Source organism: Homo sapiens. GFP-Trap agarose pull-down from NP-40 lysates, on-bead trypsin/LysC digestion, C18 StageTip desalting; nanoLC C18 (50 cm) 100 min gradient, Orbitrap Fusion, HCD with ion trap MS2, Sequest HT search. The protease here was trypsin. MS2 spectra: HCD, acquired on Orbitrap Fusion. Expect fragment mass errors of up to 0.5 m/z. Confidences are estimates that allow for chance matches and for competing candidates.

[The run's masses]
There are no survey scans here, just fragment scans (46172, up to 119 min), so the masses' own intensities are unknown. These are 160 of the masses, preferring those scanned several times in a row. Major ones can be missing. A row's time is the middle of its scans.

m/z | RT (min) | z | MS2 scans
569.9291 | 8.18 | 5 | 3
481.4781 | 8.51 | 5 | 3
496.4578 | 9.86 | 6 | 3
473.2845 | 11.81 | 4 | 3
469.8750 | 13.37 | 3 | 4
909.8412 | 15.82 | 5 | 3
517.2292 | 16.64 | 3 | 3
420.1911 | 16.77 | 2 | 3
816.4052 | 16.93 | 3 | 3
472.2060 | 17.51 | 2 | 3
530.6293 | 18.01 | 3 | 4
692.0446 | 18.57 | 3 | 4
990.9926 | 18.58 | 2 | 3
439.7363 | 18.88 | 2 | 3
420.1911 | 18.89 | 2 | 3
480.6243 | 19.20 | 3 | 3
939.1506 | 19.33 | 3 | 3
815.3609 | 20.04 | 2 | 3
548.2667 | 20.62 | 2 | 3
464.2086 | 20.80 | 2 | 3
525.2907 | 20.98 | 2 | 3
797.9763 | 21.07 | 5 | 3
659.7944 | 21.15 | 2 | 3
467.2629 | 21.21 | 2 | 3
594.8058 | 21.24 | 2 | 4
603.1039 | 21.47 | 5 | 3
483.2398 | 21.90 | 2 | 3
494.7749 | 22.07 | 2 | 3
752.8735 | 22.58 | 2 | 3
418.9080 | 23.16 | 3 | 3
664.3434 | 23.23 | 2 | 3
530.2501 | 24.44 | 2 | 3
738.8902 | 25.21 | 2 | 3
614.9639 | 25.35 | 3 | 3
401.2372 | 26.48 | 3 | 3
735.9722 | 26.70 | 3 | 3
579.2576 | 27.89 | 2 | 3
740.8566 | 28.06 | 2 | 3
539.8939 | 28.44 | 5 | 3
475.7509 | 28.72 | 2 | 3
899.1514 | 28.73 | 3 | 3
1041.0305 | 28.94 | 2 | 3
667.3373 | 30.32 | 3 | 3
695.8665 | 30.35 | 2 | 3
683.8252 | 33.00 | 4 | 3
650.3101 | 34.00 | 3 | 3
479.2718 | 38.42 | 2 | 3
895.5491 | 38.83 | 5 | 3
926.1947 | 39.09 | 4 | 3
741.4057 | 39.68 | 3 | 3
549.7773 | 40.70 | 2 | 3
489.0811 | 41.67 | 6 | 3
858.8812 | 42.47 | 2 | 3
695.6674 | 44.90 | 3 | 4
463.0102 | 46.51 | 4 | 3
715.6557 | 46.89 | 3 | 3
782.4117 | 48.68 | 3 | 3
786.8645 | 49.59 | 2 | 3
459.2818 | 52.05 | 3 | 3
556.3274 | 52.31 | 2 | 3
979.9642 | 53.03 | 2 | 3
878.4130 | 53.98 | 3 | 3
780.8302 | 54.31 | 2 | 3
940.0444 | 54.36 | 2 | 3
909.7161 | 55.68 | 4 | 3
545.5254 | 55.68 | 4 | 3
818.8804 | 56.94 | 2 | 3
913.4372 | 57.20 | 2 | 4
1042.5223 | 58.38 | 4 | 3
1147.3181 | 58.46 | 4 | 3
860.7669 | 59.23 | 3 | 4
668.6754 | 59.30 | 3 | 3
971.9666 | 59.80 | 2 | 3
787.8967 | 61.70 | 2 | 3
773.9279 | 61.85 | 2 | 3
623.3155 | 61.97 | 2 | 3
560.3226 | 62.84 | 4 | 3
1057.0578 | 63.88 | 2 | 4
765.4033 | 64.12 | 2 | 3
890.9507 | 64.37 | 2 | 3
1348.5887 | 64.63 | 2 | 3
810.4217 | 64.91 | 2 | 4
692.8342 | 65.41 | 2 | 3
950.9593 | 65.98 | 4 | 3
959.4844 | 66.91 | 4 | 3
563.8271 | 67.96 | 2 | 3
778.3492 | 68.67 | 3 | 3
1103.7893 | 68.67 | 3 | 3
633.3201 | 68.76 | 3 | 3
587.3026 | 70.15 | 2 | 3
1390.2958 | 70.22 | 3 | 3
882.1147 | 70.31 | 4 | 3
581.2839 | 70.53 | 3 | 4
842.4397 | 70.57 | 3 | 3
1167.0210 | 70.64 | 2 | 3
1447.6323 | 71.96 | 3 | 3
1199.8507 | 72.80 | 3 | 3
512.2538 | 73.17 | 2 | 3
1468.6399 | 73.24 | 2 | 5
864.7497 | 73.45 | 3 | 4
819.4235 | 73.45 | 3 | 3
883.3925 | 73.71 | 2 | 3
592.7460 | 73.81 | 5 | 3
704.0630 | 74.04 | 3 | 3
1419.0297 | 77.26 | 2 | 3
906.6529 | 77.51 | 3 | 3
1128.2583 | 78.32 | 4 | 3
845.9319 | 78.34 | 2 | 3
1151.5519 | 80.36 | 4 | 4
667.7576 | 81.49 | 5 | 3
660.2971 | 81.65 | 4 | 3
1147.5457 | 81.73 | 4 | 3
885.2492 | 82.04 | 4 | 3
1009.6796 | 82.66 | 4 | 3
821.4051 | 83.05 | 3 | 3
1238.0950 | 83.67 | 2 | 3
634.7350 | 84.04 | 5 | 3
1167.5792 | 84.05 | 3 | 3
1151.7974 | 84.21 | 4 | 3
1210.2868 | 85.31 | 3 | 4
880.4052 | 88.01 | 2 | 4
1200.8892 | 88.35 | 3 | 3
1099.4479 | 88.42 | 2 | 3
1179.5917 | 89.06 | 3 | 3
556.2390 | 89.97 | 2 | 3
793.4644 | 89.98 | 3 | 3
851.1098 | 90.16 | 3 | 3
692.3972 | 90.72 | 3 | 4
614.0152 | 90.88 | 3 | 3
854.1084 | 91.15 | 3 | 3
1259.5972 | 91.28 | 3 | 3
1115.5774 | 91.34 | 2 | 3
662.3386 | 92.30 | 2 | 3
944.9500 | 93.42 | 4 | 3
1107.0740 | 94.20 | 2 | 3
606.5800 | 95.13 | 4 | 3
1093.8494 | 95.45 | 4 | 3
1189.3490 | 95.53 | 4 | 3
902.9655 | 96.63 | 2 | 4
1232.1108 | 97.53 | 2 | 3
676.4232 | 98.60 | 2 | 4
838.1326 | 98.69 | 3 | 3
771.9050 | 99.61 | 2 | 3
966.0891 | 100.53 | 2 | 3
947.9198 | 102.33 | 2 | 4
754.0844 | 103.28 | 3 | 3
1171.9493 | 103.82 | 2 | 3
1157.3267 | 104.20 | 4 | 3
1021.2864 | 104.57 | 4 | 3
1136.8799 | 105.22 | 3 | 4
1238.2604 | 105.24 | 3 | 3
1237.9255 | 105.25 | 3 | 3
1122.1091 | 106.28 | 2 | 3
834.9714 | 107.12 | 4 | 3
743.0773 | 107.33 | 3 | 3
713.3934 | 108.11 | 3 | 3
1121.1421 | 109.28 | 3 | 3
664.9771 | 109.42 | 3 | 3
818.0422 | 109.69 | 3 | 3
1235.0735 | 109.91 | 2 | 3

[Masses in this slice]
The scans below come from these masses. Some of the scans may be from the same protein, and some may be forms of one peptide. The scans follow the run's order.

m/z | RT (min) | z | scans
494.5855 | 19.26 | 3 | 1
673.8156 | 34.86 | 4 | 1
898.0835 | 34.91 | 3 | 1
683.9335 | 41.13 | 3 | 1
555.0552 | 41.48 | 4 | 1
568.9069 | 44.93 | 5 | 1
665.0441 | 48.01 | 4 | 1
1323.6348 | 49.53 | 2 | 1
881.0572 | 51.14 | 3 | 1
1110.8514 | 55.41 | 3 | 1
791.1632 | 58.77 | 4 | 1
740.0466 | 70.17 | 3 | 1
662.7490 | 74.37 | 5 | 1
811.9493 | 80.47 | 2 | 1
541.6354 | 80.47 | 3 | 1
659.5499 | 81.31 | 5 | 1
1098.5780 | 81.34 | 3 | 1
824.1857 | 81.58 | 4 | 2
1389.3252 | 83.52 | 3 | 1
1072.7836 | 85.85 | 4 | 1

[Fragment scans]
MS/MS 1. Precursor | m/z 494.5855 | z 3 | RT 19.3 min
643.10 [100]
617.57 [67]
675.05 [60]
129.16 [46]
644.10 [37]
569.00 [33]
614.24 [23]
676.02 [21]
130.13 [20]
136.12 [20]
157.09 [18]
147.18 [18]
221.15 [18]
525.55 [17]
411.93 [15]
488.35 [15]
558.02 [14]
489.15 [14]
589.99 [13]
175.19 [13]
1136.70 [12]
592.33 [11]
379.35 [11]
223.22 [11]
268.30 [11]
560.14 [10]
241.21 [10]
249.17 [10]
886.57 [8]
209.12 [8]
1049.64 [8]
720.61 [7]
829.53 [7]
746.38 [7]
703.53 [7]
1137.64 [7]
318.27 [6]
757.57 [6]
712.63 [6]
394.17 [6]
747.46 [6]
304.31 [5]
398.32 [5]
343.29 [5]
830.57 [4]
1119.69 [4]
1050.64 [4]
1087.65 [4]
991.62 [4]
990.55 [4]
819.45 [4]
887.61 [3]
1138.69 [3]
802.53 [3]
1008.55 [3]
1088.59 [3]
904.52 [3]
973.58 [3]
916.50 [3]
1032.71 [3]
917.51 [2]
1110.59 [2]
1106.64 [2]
Fragment ions: y1-H2O at 129.16, Imm-Y at 136.12, y1 at 147.18, a2 at 221.15, b2 at 249.17, y7^2+ at 379.35, y5 at 488.35, y9^2+ at 525.55, y10-H2O^2+ at 560.14, y10^2+ at 569.00, y11^2+ at 617.57, y7 at 757.57, y8 at 886.57, y8 iso1 at 887.61, y9 at 1049.64, y9 iso1 at 1050.64, y10 at 1136.70, y10 iso1 at 1137.64
What it could be:
1. M(ox)TPSYEIRAVGNK, confident, 99%
From: ATP-dependent RNA helicase A (DHX9, Q08211)

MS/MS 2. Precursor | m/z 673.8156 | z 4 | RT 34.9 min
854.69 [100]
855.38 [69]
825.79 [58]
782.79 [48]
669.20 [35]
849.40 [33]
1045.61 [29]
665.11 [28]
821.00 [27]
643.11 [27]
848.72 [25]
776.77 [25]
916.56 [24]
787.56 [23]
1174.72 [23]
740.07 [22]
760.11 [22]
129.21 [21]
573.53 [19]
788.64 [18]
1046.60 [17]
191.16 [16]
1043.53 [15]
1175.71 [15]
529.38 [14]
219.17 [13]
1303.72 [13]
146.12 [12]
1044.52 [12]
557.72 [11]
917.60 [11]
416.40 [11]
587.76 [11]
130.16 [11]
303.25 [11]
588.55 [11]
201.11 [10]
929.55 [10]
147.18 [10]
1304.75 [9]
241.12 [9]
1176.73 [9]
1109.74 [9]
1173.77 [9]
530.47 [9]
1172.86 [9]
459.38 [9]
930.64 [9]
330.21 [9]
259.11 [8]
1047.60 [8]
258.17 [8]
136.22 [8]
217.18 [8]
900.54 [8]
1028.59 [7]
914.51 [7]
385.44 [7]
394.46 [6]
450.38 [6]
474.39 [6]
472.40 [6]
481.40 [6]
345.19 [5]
Fragment ions: y1-H2O at 129.21, y1 at 147.18, a2 at 191.16, b2-H2O at 201.11, b2 at 219.17, y2 at 303.25, b3-H2O at 330.21, y6^2+ at 394.46, y3 at 416.40, b8^2+ at 481.40, y4 at 529.38, b10^2+ or y9^2+ at 587.76, p-H2O^4+ at 669.20, y18^3+ at 740.07, y12^2+ or b13^2+ at 760.11, y19^3+ at 782.79, y6 at 787.56, y20^3+ at 825.79, b21^3+ at 849.40, y21^3+ at 854.69, y7 at 916.56, y7 iso1 at 917.60, y8-NH3 at 1028.59, b9-NH3 at 1043.53, y8 at 1045.61, y8 iso1 at 1046.60, y9 at 1174.72, y9 iso1 at 1175.71, y10 at 1303.72, y10 iso1 at 1304.75
What it could be:
1. MSEQEAREVNSQEEEEEELLRK, confident, 99%
From: BRCA1-A complex subunit RAP80 (UIMC1, Q96RL1)

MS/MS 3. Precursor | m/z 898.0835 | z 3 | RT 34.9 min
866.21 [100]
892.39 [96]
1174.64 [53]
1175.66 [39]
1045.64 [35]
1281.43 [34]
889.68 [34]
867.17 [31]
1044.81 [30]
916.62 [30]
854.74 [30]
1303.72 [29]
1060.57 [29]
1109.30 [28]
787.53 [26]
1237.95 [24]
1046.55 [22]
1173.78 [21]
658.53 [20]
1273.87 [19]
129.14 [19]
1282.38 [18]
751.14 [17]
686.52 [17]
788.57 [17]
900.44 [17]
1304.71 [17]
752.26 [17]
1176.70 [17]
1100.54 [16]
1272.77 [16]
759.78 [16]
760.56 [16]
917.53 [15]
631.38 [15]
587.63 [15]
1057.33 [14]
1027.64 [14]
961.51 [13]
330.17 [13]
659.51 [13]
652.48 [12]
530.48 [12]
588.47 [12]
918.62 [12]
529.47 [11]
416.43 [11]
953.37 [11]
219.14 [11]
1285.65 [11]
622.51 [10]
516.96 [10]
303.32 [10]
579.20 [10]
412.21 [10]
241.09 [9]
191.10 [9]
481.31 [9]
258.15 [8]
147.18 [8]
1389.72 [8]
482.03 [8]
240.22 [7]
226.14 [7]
Same neutral mass as scan 2, in a different charge state and at about the same time. Recurring here: scan 2's y2, y3, y4, y6, y7, y8, y10 and y21^3+.
Fragment ions: y1-H2O at 129.14, y1 at 147.18, a2 at 191.10, b2 at 219.14, y2 at 303.32, b3-H2O at 330.17, y3 at 416.43, b8^2+ at 481.31, y4 at 529.47, b11-H2O^2+ at 622.51, b11^2+ at 631.38, y10^2+ at 652.48, y5 at 658.53, b12-H2O^2+ at 686.52, b13-H2O^2+ or y12-H2O^2+ at 751.14, b13^2+ or y12^2+ at 759.78, y6 at 787.53, y6 iso1 at 788.57, y21^3+ at 854.74, y14^2+ at 866.21, p-H2O^3+ at 892.39, y7 at 916.62, y7 iso1 at 917.53, b16^2+ at 953.37, b8 at 961.51, y8-H2O at 1027.64, y17^2+ at 1044.81, y8 at 1045.64, y8 iso1 at 1046.55, b9 at 1060.57, y18^2+ at 1109.30, y9 or b10 at 1174.64, y20^2+ at 1237.95, b21^2+ at 1273.87, y21^2+ at 1281.43, y10 at 1303.72, y10 iso1 at 1304.71, b12 at 1389.72
What it could be:
1. MSEQEAREVNSQEEEEEELLRK, confident, 99%
From: BRCA1-A complex subunit RAP80 (UIMC1, Q96RL1)

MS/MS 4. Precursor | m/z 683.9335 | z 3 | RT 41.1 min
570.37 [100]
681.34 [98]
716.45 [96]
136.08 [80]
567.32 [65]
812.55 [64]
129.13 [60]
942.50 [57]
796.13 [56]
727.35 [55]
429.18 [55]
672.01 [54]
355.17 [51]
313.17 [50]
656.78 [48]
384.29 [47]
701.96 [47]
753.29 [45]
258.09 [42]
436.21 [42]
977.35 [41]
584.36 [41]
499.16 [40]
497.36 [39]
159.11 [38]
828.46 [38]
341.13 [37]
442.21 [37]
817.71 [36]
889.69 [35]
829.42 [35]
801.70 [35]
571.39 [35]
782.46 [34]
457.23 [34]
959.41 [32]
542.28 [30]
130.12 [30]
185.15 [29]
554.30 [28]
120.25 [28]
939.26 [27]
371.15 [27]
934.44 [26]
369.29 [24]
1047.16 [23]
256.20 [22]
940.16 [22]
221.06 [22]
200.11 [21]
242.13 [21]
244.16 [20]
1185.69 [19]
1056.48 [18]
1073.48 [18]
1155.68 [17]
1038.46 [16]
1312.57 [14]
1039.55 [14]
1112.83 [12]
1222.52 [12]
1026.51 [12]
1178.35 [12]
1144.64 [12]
Fragment ions: Imm-F at 120.25, Imm-Y at 136.08, y2-H2O at 244.16, y4 at 436.21, y5 at 567.32, y6 at 681.34, b8 at 727.35, y7 at 828.46, y8 at 942.50, b10 at 977.35, y9-NH3 at 1056.48, y9 at 1073.48, b12 at 1222.52
What it could be:
1. GGHMDDGGYSMNFNMSSSR, probable, 90%
From: RNA-binding motif protein, X chromosome (RBMX, P38159) (or a close relative)

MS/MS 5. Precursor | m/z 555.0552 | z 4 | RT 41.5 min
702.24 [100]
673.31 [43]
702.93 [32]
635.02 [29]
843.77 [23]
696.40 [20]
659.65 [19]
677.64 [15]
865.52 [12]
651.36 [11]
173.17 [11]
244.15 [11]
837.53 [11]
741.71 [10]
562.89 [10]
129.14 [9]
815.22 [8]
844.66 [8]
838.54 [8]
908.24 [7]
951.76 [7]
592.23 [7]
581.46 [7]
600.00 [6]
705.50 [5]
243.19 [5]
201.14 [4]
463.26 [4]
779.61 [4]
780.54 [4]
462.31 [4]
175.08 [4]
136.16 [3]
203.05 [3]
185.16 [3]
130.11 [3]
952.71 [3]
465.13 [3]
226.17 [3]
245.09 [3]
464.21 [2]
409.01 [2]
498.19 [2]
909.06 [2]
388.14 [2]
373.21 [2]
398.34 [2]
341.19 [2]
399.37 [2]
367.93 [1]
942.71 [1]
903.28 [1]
Fragment ions: y1 at 175.08, b2 at 226.17, y2-H2O at 244.15, y12^2+ at 673.31, b13^2+ at 702.24, b15^2+ or y7 at 815.22
What it could be:
1. QPSVFVKSTEEGIARVLNSR, confident, 99%
From: Glutamate receptor ionotropic, kainate 5 (GRIK5, Q16478)

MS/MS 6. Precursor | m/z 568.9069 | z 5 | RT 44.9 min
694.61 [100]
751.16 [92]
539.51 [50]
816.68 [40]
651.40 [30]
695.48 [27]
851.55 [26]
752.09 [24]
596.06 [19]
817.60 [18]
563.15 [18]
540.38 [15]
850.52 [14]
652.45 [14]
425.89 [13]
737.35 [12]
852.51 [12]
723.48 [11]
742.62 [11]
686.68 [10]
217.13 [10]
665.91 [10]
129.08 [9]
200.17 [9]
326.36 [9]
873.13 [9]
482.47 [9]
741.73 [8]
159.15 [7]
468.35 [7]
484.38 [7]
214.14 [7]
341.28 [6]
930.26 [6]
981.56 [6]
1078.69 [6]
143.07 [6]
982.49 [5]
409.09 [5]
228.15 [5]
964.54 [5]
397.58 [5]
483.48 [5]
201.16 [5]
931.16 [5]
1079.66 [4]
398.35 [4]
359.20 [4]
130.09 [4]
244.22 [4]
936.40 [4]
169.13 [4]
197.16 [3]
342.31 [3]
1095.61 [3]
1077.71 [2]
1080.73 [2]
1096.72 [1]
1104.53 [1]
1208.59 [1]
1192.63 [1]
Fragment ions: y1-H2O at 129.08, a2 at 214.14, y2 at 244.22, y6^2+ or b6-H2O^2+ at 326.36, y3 at 341.28, b4-NH3 at 468.35, b11-H2O^2+ at 539.51, y6 at 651.40, y6 iso1 at 652.45, y12^2+ at 665.91, y13^2+ at 694.61, b7-NH3 at 723.48, y14^2+ at 751.16, y15^2+ at 816.68, b9-H2O at 850.52, b9-NH3 at 851.55, b9-NH3 iso1 at 852.51, y16^2+ at 873.13, y17^2+ at 930.26, b10-NH3 at 964.54, b10 at 981.56, b11-NH3 at 1078.69, b11-NH3 iso1 at 1079.66, b11 at 1095.61, b11 iso1 at 1096.72, b12 at 1208.59
What it could be:
1. QISRPSAAGINLMIGSTRYGDGPRPPK with an M+1 precursor, probable, 90%
From: ATP-dependent RNA helicase A (DHX9, Q08211)

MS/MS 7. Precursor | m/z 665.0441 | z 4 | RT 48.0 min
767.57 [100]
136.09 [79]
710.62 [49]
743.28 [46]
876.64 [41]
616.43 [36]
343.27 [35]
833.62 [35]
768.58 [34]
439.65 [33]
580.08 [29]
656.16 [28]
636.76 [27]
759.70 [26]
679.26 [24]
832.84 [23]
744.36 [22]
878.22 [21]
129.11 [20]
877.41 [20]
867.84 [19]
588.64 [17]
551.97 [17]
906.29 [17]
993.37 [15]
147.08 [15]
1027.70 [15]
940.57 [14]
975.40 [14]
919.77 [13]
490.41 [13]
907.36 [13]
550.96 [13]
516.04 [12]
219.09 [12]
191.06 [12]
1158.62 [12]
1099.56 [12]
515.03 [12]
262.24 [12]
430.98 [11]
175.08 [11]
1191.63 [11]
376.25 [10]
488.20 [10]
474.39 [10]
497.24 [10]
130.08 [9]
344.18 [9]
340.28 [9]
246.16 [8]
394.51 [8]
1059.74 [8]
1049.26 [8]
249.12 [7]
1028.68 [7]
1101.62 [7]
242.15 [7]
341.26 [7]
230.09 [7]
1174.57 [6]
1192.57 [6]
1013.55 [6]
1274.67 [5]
Fragment ions: y1-H2O at 129.11, Imm-Y at 136.09, y1 at 147.08, y2 at 246.16, y3 at 343.27, b10^2+ at 497.24, y11^2+ at 580.08, y12^2+ at 636.76, y13^2+ at 710.62, b8 at 743.28, b8 iso1 at 744.36, y14^2+ at 767.57, y15^2+ at 832.84, y16^2+ at 876.64, b9 at 906.29, b9 iso1 at 907.36, y9 at 940.57, b10-H2O at 975.40, b10 at 993.37, y10 at 1027.70, y10 iso1 at 1028.68, b21^2+ at 1101.62, y11 at 1158.62
What it could be:
1. GGHM(ox)DDGGYSMNFNMSSSRGPLPVK, confident, 99%
From: RNA-binding motif protein, X chromosome (RBMX, P38159) (or a close relative)

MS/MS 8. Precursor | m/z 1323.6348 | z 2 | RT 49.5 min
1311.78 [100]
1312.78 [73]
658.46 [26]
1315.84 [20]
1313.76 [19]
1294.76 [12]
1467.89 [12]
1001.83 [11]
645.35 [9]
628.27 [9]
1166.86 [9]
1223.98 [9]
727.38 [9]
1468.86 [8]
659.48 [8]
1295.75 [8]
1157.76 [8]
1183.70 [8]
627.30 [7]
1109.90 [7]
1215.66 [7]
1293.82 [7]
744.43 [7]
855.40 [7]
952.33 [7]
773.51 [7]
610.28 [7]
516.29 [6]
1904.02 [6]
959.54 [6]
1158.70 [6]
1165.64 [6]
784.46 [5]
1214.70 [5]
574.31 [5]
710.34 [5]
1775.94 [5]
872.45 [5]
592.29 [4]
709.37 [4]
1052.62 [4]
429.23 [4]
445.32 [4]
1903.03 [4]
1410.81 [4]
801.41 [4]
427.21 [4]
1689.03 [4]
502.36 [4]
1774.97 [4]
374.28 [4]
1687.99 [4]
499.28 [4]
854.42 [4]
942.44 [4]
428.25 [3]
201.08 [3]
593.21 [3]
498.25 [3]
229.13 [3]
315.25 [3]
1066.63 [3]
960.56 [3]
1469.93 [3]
Fragment ions: b2 at 201.08, b3 at 315.25, y3 at 374.28, b4 at 429.23, y4 at 445.32, b5-H2O at 498.25, b5-NH3 at 499.28, y5 at 502.36, b5 at 516.29, b6-H2O at 627.30, b6-NH3 at 628.27, b6 at 645.35, y6 at 658.46, y6 iso1 at 659.48, b7-NH3 at 727.38, b7 at 744.43, b8-NH3 at 784.46, b8 at 801.41, b9-H2O at 854.42, b9-NH3 at 855.40, b9 at 872.45, b10-NH3 at 942.44, y20^2+ at 1001.83, y10 at 1157.76, y10 iso1 at 1158.70, y23^2+ at 1166.86, y11 at 1214.70, y24^2+ at 1223.98, y12-H2O at 1293.82, y12-NH3 at 1294.76, y12-NH3 iso1 at 1295.75, y12 at 1311.78, y12 iso1 at 1312.78, y13 at 1410.81, y14 at 1467.89, y14 iso1 at 1468.86, y17 at 1774.97, y17 iso1 at 1775.94, y19 at 1903.03
What it could be:
1. AENNSEVGASGYGVPGPTWDRGANLK, confident, 99%
From: ATP-dependent RNA helicase A (DHX9, Q08211)

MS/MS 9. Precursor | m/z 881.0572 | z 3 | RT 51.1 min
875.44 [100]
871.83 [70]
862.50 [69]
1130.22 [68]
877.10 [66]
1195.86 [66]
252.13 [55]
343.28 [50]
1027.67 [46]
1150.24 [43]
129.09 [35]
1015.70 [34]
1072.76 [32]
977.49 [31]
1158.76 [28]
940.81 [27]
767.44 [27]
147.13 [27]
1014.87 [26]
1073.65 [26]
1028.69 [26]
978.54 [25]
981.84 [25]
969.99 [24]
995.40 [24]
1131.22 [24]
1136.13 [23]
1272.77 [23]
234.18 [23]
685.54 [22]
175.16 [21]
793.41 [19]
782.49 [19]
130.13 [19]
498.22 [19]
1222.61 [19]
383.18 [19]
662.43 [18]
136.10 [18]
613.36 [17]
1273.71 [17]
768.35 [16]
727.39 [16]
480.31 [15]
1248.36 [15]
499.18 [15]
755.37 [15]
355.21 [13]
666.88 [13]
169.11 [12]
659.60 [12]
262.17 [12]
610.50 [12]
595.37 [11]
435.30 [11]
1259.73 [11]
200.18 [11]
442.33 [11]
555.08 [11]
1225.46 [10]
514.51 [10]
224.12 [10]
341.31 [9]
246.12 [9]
Compared with scan 7, the neutral mass is about 16.00 Da lighter. Recurring here: scan 7's y1, y2, y3, y9, y10 and y11. Shifted by that mass: scan 7's b8 to 727.39, b10 to 977.49.
Fragment ions: y1-H2O at 129.09, Imm-Y at 136.10, y1 at 147.13, a3 at 224.12, b3-H2O at 234.18, y2 at 246.12, b3 at 252.13, y3 at 343.28, a4 or b8-H2O^2+ at 355.21, b4 at 383.18, b5-H2O or b10-H2O^2+ at 480.31, b5 at 498.22, y10^2+ at 514.51, b11^2+ at 555.08, y6 at 610.50, b6 at 613.36, b13^2+ at 685.54, b8 at 727.39, y14^2+ or b22^3+ at 767.44, y24^3+ at 862.50, p-H2O^3+ at 875.44, y9 at 940.81, b10 at 977.49, y10 at 1027.67, y10 iso1 at 1028.69, y20^2+ at 1072.76, y21^2+ at 1130.22, b22^2+ at 1150.24, y11 at 1158.76, y22^2+ at 1195.86, b12 at 1222.61, b24^2+ at 1248.36, y12 at 1272.77, y12 iso1 at 1273.71
What it could be:
1. GGHMDDGGYSMNFNMSSSRGPLPVK, confident, 99%
From: RNA-binding motif protein, X chromosome (RBMX, P38159) (or a close relative)

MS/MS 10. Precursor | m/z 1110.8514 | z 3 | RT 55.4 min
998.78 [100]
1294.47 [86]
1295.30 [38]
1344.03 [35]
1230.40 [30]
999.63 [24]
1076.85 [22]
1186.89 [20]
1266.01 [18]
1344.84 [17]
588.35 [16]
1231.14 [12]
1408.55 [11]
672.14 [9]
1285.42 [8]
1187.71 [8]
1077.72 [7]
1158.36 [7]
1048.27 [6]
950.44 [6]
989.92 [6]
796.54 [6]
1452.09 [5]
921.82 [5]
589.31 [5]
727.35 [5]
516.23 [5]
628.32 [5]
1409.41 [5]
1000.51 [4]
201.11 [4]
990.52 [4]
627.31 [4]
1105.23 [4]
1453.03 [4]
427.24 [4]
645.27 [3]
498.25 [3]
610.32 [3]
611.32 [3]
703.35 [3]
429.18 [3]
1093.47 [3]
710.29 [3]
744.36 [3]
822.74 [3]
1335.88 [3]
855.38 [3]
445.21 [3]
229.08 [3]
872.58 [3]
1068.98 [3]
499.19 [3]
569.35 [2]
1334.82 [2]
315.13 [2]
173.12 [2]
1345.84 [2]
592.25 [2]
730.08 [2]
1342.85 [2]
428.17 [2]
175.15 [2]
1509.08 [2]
Compared with scan 8, this peptide measures about 684.28 Da heavier. Shared peaks include scan 8's b2, b3, b4, b5, b6 and b7. Shifted by that mass, divided by the ion's charge: scan 8's y6 to 1342.85 (y11 here), y20^2+ to 1344.03 (y25^2+ here).
Fragment ions: a2 at 173.12, y1 at 175.15, b2 at 201.11, b3 at 315.13, b4 at 429.18, b5-H2O at 498.25, b5 at 516.23, y4 at 588.35, y4 iso1 at 589.31, b6-H2O at 627.31, b6 at 645.27, y11^2+ at 672.14, y5 at 703.35, b7-NH3 at 727.35, b7 at 744.36, b9-NH3 at 855.38, y17^2+ at 998.78, y18^2+ at 1048.27, y19^2+ at 1076.85, y20^2+ at 1158.36, y21^2+ at 1186.89, y22^2+ at 1230.40, y23^2+ at 1266.01, y24-H2O^2+ or y24-NH3^2+ at 1285.42, y24^2+ at 1294.47, y11 at 1342.85, y25^2+ at 1344.03, y26^2+ at 1408.55
What it could be:
1. AENNSEVGASGYGVPGPTWDRGANLKDYYSR, confident, 99%
From: ATP-dependent RNA helicase A (DHX9, Q08211)

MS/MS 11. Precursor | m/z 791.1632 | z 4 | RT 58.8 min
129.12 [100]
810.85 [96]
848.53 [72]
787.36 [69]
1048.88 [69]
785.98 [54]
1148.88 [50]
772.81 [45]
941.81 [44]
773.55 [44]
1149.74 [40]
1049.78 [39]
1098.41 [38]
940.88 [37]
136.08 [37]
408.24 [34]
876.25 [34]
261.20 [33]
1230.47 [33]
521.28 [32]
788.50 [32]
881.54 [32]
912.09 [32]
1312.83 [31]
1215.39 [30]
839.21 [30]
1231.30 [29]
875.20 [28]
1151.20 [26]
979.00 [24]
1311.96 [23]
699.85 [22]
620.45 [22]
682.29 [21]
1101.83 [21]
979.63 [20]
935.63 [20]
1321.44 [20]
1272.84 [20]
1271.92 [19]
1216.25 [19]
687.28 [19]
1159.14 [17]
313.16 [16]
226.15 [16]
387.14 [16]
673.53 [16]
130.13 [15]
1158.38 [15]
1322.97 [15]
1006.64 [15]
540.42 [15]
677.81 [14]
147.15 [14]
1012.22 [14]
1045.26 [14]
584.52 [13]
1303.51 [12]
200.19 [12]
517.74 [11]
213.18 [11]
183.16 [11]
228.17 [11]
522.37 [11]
Fragment ions: y1-H2O at 129.12, Imm-Y at 136.08, y1 at 147.15, a2 at 200.19, b2 at 228.17, y2 at 261.20, a3 at 313.16, y3 at 408.24, y4 at 521.28, b5 at 540.42, b10^2+ or y14^3+ at 584.52, y5 at 620.45, b19^3+ at 772.81, b20^3+ at 810.85, b7-H2O or b21^3+ at 848.53, y14^2+ at 876.25, b22^3+ at 881.54, y15^2+ at 940.88, y24^3+ at 979.00, y25^3+ at 1012.22, y17^2+ at 1048.88, y18^2+ at 1098.41, y19^2+ at 1148.88, b19^2+ at 1158.38, b20^2+ at 1215.39, y20^2+ at 1230.47, b21^2+ at 1271.92, y21^2+ at 1311.96, b22^2+ at 1321.44
What it could be:
1. KVLAQYYTVTDEHHRSEEELLVIFNK, confident, 99%
From: Cell growth-regulating nucleolar protein (LYAR, Q9NX58)

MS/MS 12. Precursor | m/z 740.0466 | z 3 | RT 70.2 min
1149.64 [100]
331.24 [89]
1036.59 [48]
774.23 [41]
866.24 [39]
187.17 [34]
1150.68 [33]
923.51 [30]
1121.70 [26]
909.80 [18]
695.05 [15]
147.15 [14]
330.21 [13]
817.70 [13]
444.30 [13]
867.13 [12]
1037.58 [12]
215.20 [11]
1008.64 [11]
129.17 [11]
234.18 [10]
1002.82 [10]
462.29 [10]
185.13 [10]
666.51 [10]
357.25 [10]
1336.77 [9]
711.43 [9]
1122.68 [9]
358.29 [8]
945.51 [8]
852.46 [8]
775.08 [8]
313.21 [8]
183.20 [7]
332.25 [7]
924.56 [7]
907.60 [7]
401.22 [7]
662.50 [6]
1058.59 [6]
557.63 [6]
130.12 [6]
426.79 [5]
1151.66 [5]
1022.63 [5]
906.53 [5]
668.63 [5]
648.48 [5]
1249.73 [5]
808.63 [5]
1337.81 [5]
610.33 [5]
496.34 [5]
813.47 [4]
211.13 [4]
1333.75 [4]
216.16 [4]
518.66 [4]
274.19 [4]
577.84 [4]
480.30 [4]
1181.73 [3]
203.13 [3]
Fragment ions: y1-H2O at 129.17, y1 at 147.15, a2 at 187.17, b2 at 215.20, b3 at 330.21, b4 at 401.22, y4 at 496.34, y6-H2O at 648.48, y6 at 666.51, y14^2+ at 774.23, y15-H2O^2+ at 808.63, y15^2+ at 817.70, y16^2+ at 866.24, y8 at 907.60, y17^2+ at 909.80, y19^2+ at 1002.82, y9 at 1022.63, b20^2+ at 1036.59, y11 at 1249.73, y12 at 1336.77, y12 iso1 at 1337.81
What it could be:
1. DVDASPSPLSVQDLKGLGYEK, confident, 99%
From: SURP and G-patch domain-containing protein 1 (SUGP1, Q8IWZ8)

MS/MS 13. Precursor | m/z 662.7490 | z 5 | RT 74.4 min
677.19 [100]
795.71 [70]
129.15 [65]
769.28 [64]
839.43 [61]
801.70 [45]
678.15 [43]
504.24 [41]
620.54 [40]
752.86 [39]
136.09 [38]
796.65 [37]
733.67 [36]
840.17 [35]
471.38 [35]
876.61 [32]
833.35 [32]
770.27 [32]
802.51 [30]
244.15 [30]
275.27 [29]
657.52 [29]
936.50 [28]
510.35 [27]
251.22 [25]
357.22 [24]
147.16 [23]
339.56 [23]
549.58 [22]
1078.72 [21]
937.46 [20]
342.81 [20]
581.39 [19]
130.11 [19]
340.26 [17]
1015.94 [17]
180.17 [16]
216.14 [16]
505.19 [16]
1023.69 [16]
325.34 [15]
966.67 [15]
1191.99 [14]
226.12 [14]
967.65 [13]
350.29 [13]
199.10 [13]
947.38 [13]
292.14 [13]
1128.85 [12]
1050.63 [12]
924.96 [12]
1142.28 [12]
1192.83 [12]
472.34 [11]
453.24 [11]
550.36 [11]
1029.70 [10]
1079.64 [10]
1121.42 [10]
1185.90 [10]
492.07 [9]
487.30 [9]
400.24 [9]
Fragment ions: y1-H2O at 129.15, Imm-Y at 136.09, y1 at 147.16, a2 at 216.14, b2-H2O at 226.12, b2 at 244.15, y2 at 275.27, b3 at 357.22, y4 at 471.38, y4 iso1 at 472.34, b4-NH3 at 487.30, y8^2+ at 492.07, b4 at 504.24, b4 iso1 at 505.19, y10^2+ at 620.54, y11^2+ at 677.19, y12^2+ at 733.67, y13^2+ at 769.28, y20^3+ at 801.70, y14^2+ at 833.35, y21^3+ at 839.43, y23^3+ at 936.50, y16^2+ or b23^3+ at 947.38, y17^2+ at 1015.94
What it could be:
1. NELM(ox)YQLEQDHDLQAILQERELLPVKK, confident, 99%
From: ATP-dependent RNA helicase A (DHX9, Q08211)

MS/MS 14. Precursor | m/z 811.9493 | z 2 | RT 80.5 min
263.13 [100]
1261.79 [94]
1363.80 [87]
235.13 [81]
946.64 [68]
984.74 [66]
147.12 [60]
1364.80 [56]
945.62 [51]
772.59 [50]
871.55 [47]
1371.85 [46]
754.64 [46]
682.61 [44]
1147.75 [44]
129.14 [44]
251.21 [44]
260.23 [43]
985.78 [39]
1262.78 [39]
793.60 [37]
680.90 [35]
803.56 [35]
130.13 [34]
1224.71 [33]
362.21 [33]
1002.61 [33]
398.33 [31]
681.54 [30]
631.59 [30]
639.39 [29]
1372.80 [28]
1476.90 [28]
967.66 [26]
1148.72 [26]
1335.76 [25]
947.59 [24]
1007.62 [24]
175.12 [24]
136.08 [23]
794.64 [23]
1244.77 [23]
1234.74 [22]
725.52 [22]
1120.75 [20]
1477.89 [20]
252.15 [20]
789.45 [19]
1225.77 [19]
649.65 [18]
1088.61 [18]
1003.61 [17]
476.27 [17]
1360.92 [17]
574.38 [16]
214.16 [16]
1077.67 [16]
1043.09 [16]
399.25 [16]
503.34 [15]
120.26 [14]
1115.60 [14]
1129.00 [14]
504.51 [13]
Fragment ions: Imm-F at 120.26, y1-H2O at 129.14, Imm-Y at 136.08, y1 at 147.12, a2 at 235.13, y2 at 260.23, b2 at 263.13, b3 at 362.21, b4 at 476.27, y4 at 503.34, y9^2+ at 574.38, y10^2+ at 631.59, b5 at 639.39, y11^2+ at 680.90, b11^2+ at 682.61, y12^2+ at 754.64, y6 at 772.59, y7 at 871.55, y8-NH3 at 967.66, y8 at 984.74, y8 iso1 at 985.78, b8 at 1007.62, b9 at 1120.75, y9 at 1147.75, y9 iso1 at 1148.72, b10 at 1234.74, y10-NH3 at 1244.77, y10 at 1261.79, y10 iso1 at 1262.78, a11 at 1335.76, y11 at 1360.92, b11 at 1363.80, b11 iso1 at 1364.80, b12 at 1476.90, b12 iso1 at 1477.89
What it could be:
1. DFVNYLVRINEIK, confident, 99%
From: ATP-dependent RNA helicase A (DHX9, Q08211)

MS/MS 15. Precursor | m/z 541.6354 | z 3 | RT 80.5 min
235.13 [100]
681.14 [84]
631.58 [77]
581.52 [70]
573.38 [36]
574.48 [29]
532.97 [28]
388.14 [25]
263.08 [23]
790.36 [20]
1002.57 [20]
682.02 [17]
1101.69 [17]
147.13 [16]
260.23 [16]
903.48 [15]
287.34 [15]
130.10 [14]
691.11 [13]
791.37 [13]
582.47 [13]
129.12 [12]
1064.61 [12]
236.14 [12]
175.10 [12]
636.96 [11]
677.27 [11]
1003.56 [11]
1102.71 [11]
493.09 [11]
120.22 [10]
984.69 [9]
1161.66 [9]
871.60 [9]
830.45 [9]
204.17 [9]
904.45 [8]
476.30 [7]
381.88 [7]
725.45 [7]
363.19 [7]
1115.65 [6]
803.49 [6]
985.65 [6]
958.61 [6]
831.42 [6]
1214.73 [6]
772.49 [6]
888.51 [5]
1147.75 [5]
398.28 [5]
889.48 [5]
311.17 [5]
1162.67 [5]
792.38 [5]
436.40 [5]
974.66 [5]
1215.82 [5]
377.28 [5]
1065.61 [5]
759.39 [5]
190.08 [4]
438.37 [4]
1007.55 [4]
The same neutral mass as scan 14, in a different charge state and at about the same time. The peaks in common include scan 14's y1, y2, y6, y7, y8, y9, y10^2+ and y11^2+.
Fragment ions: Imm-F at 120.22, y1-H2O at 129.12, y1-NH3 at 130.10, y1 at 147.13, a2 at 235.13, y2 at 260.23, b2 at 263.08, y7^2+ at 436.40, b4 at 476.30, y8^2+ at 493.09, y10^2+ at 631.58, y11^2+ at 681.14, y6 at 772.49, y7 at 871.60, y8 at 984.69, y8 iso1 at 985.65, b8 at 1007.55, y9 at 1147.75
What it could be:
1. DFVNYLVRINEIK, confident, 99%
From: ATP-dependent RNA helicase A (DHX9, Q08211)

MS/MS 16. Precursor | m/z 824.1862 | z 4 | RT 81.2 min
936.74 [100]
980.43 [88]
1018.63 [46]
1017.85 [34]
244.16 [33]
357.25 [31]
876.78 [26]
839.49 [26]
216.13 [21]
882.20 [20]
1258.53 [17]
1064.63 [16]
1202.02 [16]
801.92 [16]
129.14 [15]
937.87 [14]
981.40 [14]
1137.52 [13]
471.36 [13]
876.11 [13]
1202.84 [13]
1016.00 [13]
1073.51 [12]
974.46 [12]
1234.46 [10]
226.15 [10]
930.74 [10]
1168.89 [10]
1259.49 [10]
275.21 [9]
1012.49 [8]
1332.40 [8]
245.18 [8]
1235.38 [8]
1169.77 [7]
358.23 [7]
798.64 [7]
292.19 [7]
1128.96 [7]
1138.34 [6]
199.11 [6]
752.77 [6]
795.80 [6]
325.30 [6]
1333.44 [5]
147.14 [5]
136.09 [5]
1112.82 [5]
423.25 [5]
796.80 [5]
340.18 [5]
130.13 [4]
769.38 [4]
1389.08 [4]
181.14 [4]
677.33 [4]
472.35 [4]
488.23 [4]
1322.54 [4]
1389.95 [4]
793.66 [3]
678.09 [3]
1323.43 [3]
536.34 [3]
Relative to scan 13, this peptide measures about 15.99 Da lighter. Recurring here: that scan's b3, y1, y2, y4, y13^2+, y17^2+, y20^3+ and y21^3+. Shifted by that mass: scan 13's b4 to 488.23.
Fragment ions: y1-H2O at 129.14, Imm-Y at 136.09, y1 at 147.14, a2 at 216.13, b2-H2O at 226.15, b2 at 244.16, y2 at 275.21, b3-NH3 at 340.18, b3 at 357.25, b3 iso1 at 358.23, y4 at 471.36, y4 iso1 at 472.35, b4 at 488.23, y13^2+ at 769.38, y20^3+ at 801.92, y21^3+ at 839.49, y22^3+ at 882.20, y17^2+ at 1016.00, y25^3+ at 1017.85, y18^2+ at 1073.51, y19^2+ at 1137.52, y20^2+ at 1202.02, b20^2+ at 1234.46, y21^2+ at 1258.53, y22^2+ at 1322.54
What it could be:
1. NELMYQLEQDHDLQAILQERELLPVKK, confident, 99%
From: ATP-dependent RNA helicase A (DHX9, Q08211)

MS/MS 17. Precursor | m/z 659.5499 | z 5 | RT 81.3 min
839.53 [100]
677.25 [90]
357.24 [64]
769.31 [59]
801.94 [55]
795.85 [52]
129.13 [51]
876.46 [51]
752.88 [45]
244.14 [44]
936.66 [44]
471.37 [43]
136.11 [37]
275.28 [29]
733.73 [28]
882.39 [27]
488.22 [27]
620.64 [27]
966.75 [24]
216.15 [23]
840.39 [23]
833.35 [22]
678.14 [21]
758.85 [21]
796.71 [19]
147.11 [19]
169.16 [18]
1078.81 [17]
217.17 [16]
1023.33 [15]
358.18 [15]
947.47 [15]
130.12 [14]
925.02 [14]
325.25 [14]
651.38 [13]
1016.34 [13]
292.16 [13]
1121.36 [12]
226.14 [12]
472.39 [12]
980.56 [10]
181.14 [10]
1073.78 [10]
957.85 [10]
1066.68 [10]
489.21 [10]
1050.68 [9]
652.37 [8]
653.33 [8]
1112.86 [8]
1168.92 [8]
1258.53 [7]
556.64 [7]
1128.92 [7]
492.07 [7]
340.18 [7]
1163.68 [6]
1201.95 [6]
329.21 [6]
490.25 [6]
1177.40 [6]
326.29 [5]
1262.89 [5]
Same neutral mass as scan 16, in a different charge state and at about the same time. Recurring here: scan 16's y1, y2, y4, y13^2+, y20^2+, y20^3+, y21^2+ and y21^3+.
Fragment ions: y1-H2O at 129.13, Imm-Y at 136.11, y1 at 147.11, a2 at 216.15, b2-H2O at 226.14, b2 at 244.14, y2 at 275.28, a3 at 329.21, b3-NH3 at 340.18, b3 at 357.24, b3 iso1 at 358.18, y4 at 471.37, y4 iso1 at 472.39, b4 at 488.22, b4 iso1 at 489.21, y8^2+ at 492.07, y9^2+ at 556.64, y10^2+ at 620.64, b5 at 651.38, y12^2+ at 733.73, b12^2+ or y19^3+ at 758.85, y13^2+ at 769.31, y20^3+ at 801.94, y14^2+ or y21-H2O^3+ at 833.35, y21^3+ at 839.53, y23^3+ at 936.66, y16^2+ at 947.47, y20^2+ at 1201.95, y21^2+ at 1258.53
What it could be:
1. NELMYQLEQDHDLQAILQERELLPVKK, confident, 99%
From: ATP-dependent RNA helicase A (DHX9, Q08211)

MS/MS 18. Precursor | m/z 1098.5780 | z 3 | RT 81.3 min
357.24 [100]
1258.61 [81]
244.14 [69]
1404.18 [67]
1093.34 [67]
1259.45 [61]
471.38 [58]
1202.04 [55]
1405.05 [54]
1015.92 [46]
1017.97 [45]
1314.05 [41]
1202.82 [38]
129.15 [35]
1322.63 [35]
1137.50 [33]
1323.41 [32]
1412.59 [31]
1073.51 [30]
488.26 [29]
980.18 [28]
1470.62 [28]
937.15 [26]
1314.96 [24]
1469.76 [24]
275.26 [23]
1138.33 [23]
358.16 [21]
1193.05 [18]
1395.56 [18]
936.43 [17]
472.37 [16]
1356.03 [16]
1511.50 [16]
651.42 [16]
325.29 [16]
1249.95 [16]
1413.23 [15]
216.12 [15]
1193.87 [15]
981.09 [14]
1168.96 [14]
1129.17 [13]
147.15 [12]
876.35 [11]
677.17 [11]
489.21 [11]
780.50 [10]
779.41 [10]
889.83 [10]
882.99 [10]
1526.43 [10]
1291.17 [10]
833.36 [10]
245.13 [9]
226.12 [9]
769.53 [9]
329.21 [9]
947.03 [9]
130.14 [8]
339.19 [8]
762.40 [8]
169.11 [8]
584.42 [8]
Same neutral mass as scan 17, in a different charge state and at about the same time. Recurring here: that scan's b4, b5, y1, y2, y4, y16^2+, y20^2+ and y21^2+.
Fragment ions: y1-H2O at 129.15, y1 at 147.15, a2 at 216.12, b2-H2O at 226.12, b2 at 244.14, y2 at 275.26, a3 at 329.21, b3-H2O at 339.19, b3 at 357.24, b3 iso1 at 358.16, y4 at 471.38, y4 iso1 at 472.37, b4 at 488.26, b4 iso1 at 489.21, y5 at 584.42, b5 at 651.42, y11^2+ at 677.17, b6-NH3 at 762.40, b6 at 779.41, y14^2+ or y21-H2O^3+ at 833.36, y15^2+ at 889.83, y16^2+ at 947.03, y24^3+ at 980.18, y17^2+ at 1015.92, y25^3+ at 1017.97, y18^2+ at 1073.51, y19^2+ at 1137.50, y20^2+ at 1202.04, y21^2+ at 1258.61, y22^2+ at 1322.63, b22^2+ at 1356.03, y23^2+ at 1404.18, b23^2+ at 1412.59, y24^2+ at 1469.76
What it could be:
1. NELMYQLEQDHDLQAILQERELLPVKK, confident, 99%
From: ATP-dependent RNA helicase A (DHX9, Q08211)

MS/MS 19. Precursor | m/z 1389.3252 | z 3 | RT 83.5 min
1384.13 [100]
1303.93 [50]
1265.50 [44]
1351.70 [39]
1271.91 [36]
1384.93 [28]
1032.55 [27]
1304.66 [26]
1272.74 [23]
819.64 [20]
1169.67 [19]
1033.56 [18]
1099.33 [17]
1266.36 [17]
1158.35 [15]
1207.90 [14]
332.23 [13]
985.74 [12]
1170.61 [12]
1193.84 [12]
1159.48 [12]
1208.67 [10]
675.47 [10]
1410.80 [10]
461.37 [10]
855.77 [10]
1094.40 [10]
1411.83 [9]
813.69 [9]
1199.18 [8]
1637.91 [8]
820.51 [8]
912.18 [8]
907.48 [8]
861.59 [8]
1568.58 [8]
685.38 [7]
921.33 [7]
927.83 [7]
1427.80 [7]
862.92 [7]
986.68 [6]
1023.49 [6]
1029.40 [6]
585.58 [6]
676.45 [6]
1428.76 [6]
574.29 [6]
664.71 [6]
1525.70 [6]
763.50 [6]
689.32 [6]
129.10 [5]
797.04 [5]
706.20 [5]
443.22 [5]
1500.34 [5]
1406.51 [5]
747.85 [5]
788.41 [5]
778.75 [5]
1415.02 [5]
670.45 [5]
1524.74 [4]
Fragment ions: y1-H2O at 129.10, y3 at 332.23, y4-H2O at 443.22, y4 at 461.37, y5 at 574.29, y10^2+ at 585.58, y12^2+ at 670.45, y6 at 675.47, b5 at 685.38, y15^2+ at 819.64, y7 at 861.59, b16^2+ at 985.74, y9 at 1032.55, y9 iso1 at 1033.56, y20^2+ at 1099.33, b19^2+ at 1158.35, y10 at 1169.67, y10 iso1 at 1170.61, b20^2+ at 1207.90, b21^2+ at 1265.50, y13 at 1410.80, y13 iso1 at 1411.83, b11 at 1427.80, b11 iso1 at 1428.76, y14 at 1524.74, y15 at 1637.91
What it could be:
1. DYYSRKEEQEVQATLESEEVDLNAGLHGNWTLENAK, confident, 99%
From: ATP-dependent RNA helicase A (DHX9, Q08211)

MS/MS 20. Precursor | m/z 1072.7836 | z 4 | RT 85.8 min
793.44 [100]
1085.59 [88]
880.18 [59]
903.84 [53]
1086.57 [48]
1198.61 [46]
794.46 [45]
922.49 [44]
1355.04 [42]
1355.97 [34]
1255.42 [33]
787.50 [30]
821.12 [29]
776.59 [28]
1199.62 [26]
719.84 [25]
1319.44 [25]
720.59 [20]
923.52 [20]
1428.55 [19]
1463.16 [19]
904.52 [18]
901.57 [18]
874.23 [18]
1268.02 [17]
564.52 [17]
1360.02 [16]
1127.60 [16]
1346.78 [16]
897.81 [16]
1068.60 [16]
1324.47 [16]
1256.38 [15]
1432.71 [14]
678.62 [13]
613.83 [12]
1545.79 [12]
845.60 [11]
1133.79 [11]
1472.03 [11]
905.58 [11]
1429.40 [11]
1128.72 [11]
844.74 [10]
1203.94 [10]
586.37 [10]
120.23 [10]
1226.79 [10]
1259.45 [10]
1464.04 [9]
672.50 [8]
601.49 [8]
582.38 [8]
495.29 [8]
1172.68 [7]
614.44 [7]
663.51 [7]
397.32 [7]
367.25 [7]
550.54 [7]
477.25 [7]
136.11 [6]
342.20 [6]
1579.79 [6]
Fragment ions: Imm-F at 120.23, Imm-Y at 136.11, y3 at 367.25, y7^2+ at 397.32, y4-H2O at 477.25, y4 at 495.29, b11^2+ at 564.52, y5 at 582.38, b5 at 601.49, b12^2+ at 613.83, b6 at 672.50, b13^2+ at 678.62, b7 at 787.50, y7 at 793.44, y7 iso1 at 794.46, b16^2+ at 821.12, b24^3+ at 880.18, b9 at 901.57, b25^3+ at 903.84, y8 at 922.49, y8 iso1 at 923.52, y9 at 1085.59, y9 iso1 at 1086.57, b11 at 1127.60, b11 iso1 at 1128.72, b21^2+ at 1133.79, y10 at 1198.61, y10 iso1 at 1199.62, y20^2+ at 1203.94, b12 at 1226.79, b23^2+ at 1255.42, y21^2+ or y34^3+ at 1268.02, b25^2+ at 1355.04, y23^2+ at 1360.02, y12 at 1432.71, b28^2+ at 1545.79, y13 at 1579.79
What it could be:
1. LARFIADGGPEVETIALQNNREN(deam)QAFSFLYEPNSQGYK, unlikely, 25%
2. LARFIADGGPEVETIALQNN(deam)RENQAFSFLYEPNSQGYK, unlikely, 20%
3. LARFIADGGPEVETIALQN(deam)NRENQAFSFLYEPNSQGYK, unlikely, 20%
4. LARFIADGGPEVETIALQNNRENQ(deam)AFSFLYEPNSQGYK, unlikely, 10%
From: SURP and G-patch domain-containing protein 1 (SUGP1, Q8IWZ8), if the peptide is right

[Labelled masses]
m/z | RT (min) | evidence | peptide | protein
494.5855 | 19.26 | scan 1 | M(ox)TPSYEIRAVGNK | DHX9
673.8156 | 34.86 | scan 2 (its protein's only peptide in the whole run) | MSEQEAREVNSQEEEEEELLRK | UIMC1 (rests on one peptide)
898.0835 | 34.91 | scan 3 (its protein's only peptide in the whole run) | MSEQEAREVNSQEEEEEELLRK | UIMC1 (rests on one peptide)
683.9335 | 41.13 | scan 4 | GGHMDDGGYSMNFNMSSSR | RBMX (or a close relative)
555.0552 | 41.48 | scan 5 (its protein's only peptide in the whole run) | QPSVFVKSTEEGIARVLNSR | GRIK5 (rests on one peptide)
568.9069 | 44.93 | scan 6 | QISRPSAAGINLMIGSTRYGDGPRPPK with an M+1 precursor | DHX9
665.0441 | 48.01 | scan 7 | GGHM(ox)DDGGYSMNFNMSSSRGPLPVK | RBMX (or a close relative)
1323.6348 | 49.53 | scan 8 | AENNSEVGASGYGVPGPTWDRGANLK | DHX9
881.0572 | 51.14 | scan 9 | GGHMDDGGYSMNFNMSSSRGPLPVK | RBMX (or a close relative)
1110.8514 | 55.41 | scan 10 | AENNSEVGASGYGVPGPTWDRGANLKDYYSR | DHX9
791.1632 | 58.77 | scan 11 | KVLAQYYTVTDEHHRSEEELLVIFNK | LYAR
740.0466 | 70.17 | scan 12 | DVDASPSPLSVQDLKGLGYEK | SUGP1
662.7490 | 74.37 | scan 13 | NELM(ox)YQLEQDHDLQAILQERELLPVKK | DHX9
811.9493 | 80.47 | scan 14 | DFVNYLVRINEIK | DHX9
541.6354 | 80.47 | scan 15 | DFVNYLVRINEIK | DHX9
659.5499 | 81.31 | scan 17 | NELMYQLEQDHDLQAILQERELLPVKK | DHX9
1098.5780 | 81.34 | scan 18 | NELMYQLEQDHDLQAILQERELLPVKK | DHX9
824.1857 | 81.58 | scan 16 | NELMYQLEQDHDLQAILQERELLPVKK | DHX9
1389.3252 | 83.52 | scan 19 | DYYSRKEEQEVQATLESEEVDLNAGLHGNWTLENAK | DHX9
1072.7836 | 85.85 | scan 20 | LARFIADGGPEVETIALQNNREN(deam)QAFSFLYEPNSQGYK (only a guess) | SUGP1, if the peptide is right

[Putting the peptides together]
- Scans 1, 6, 8, 10, 13, 14, 15, 16, 17, 18 and 19: 7 peptides of ATP-dependent RNA helicase A (DHX9, Q08211). These scans cover residues 17-29, 64-76, 121-182, 366-392 and 1137-1163 of its 1270 residues.
- Scans 4, 7 and 9: 2 peptides of RNA-binding motif protein, X chromosome (RBMX, P38159). These scans cover residues 126-150 of its 391 residues. Each could also come from a close relative.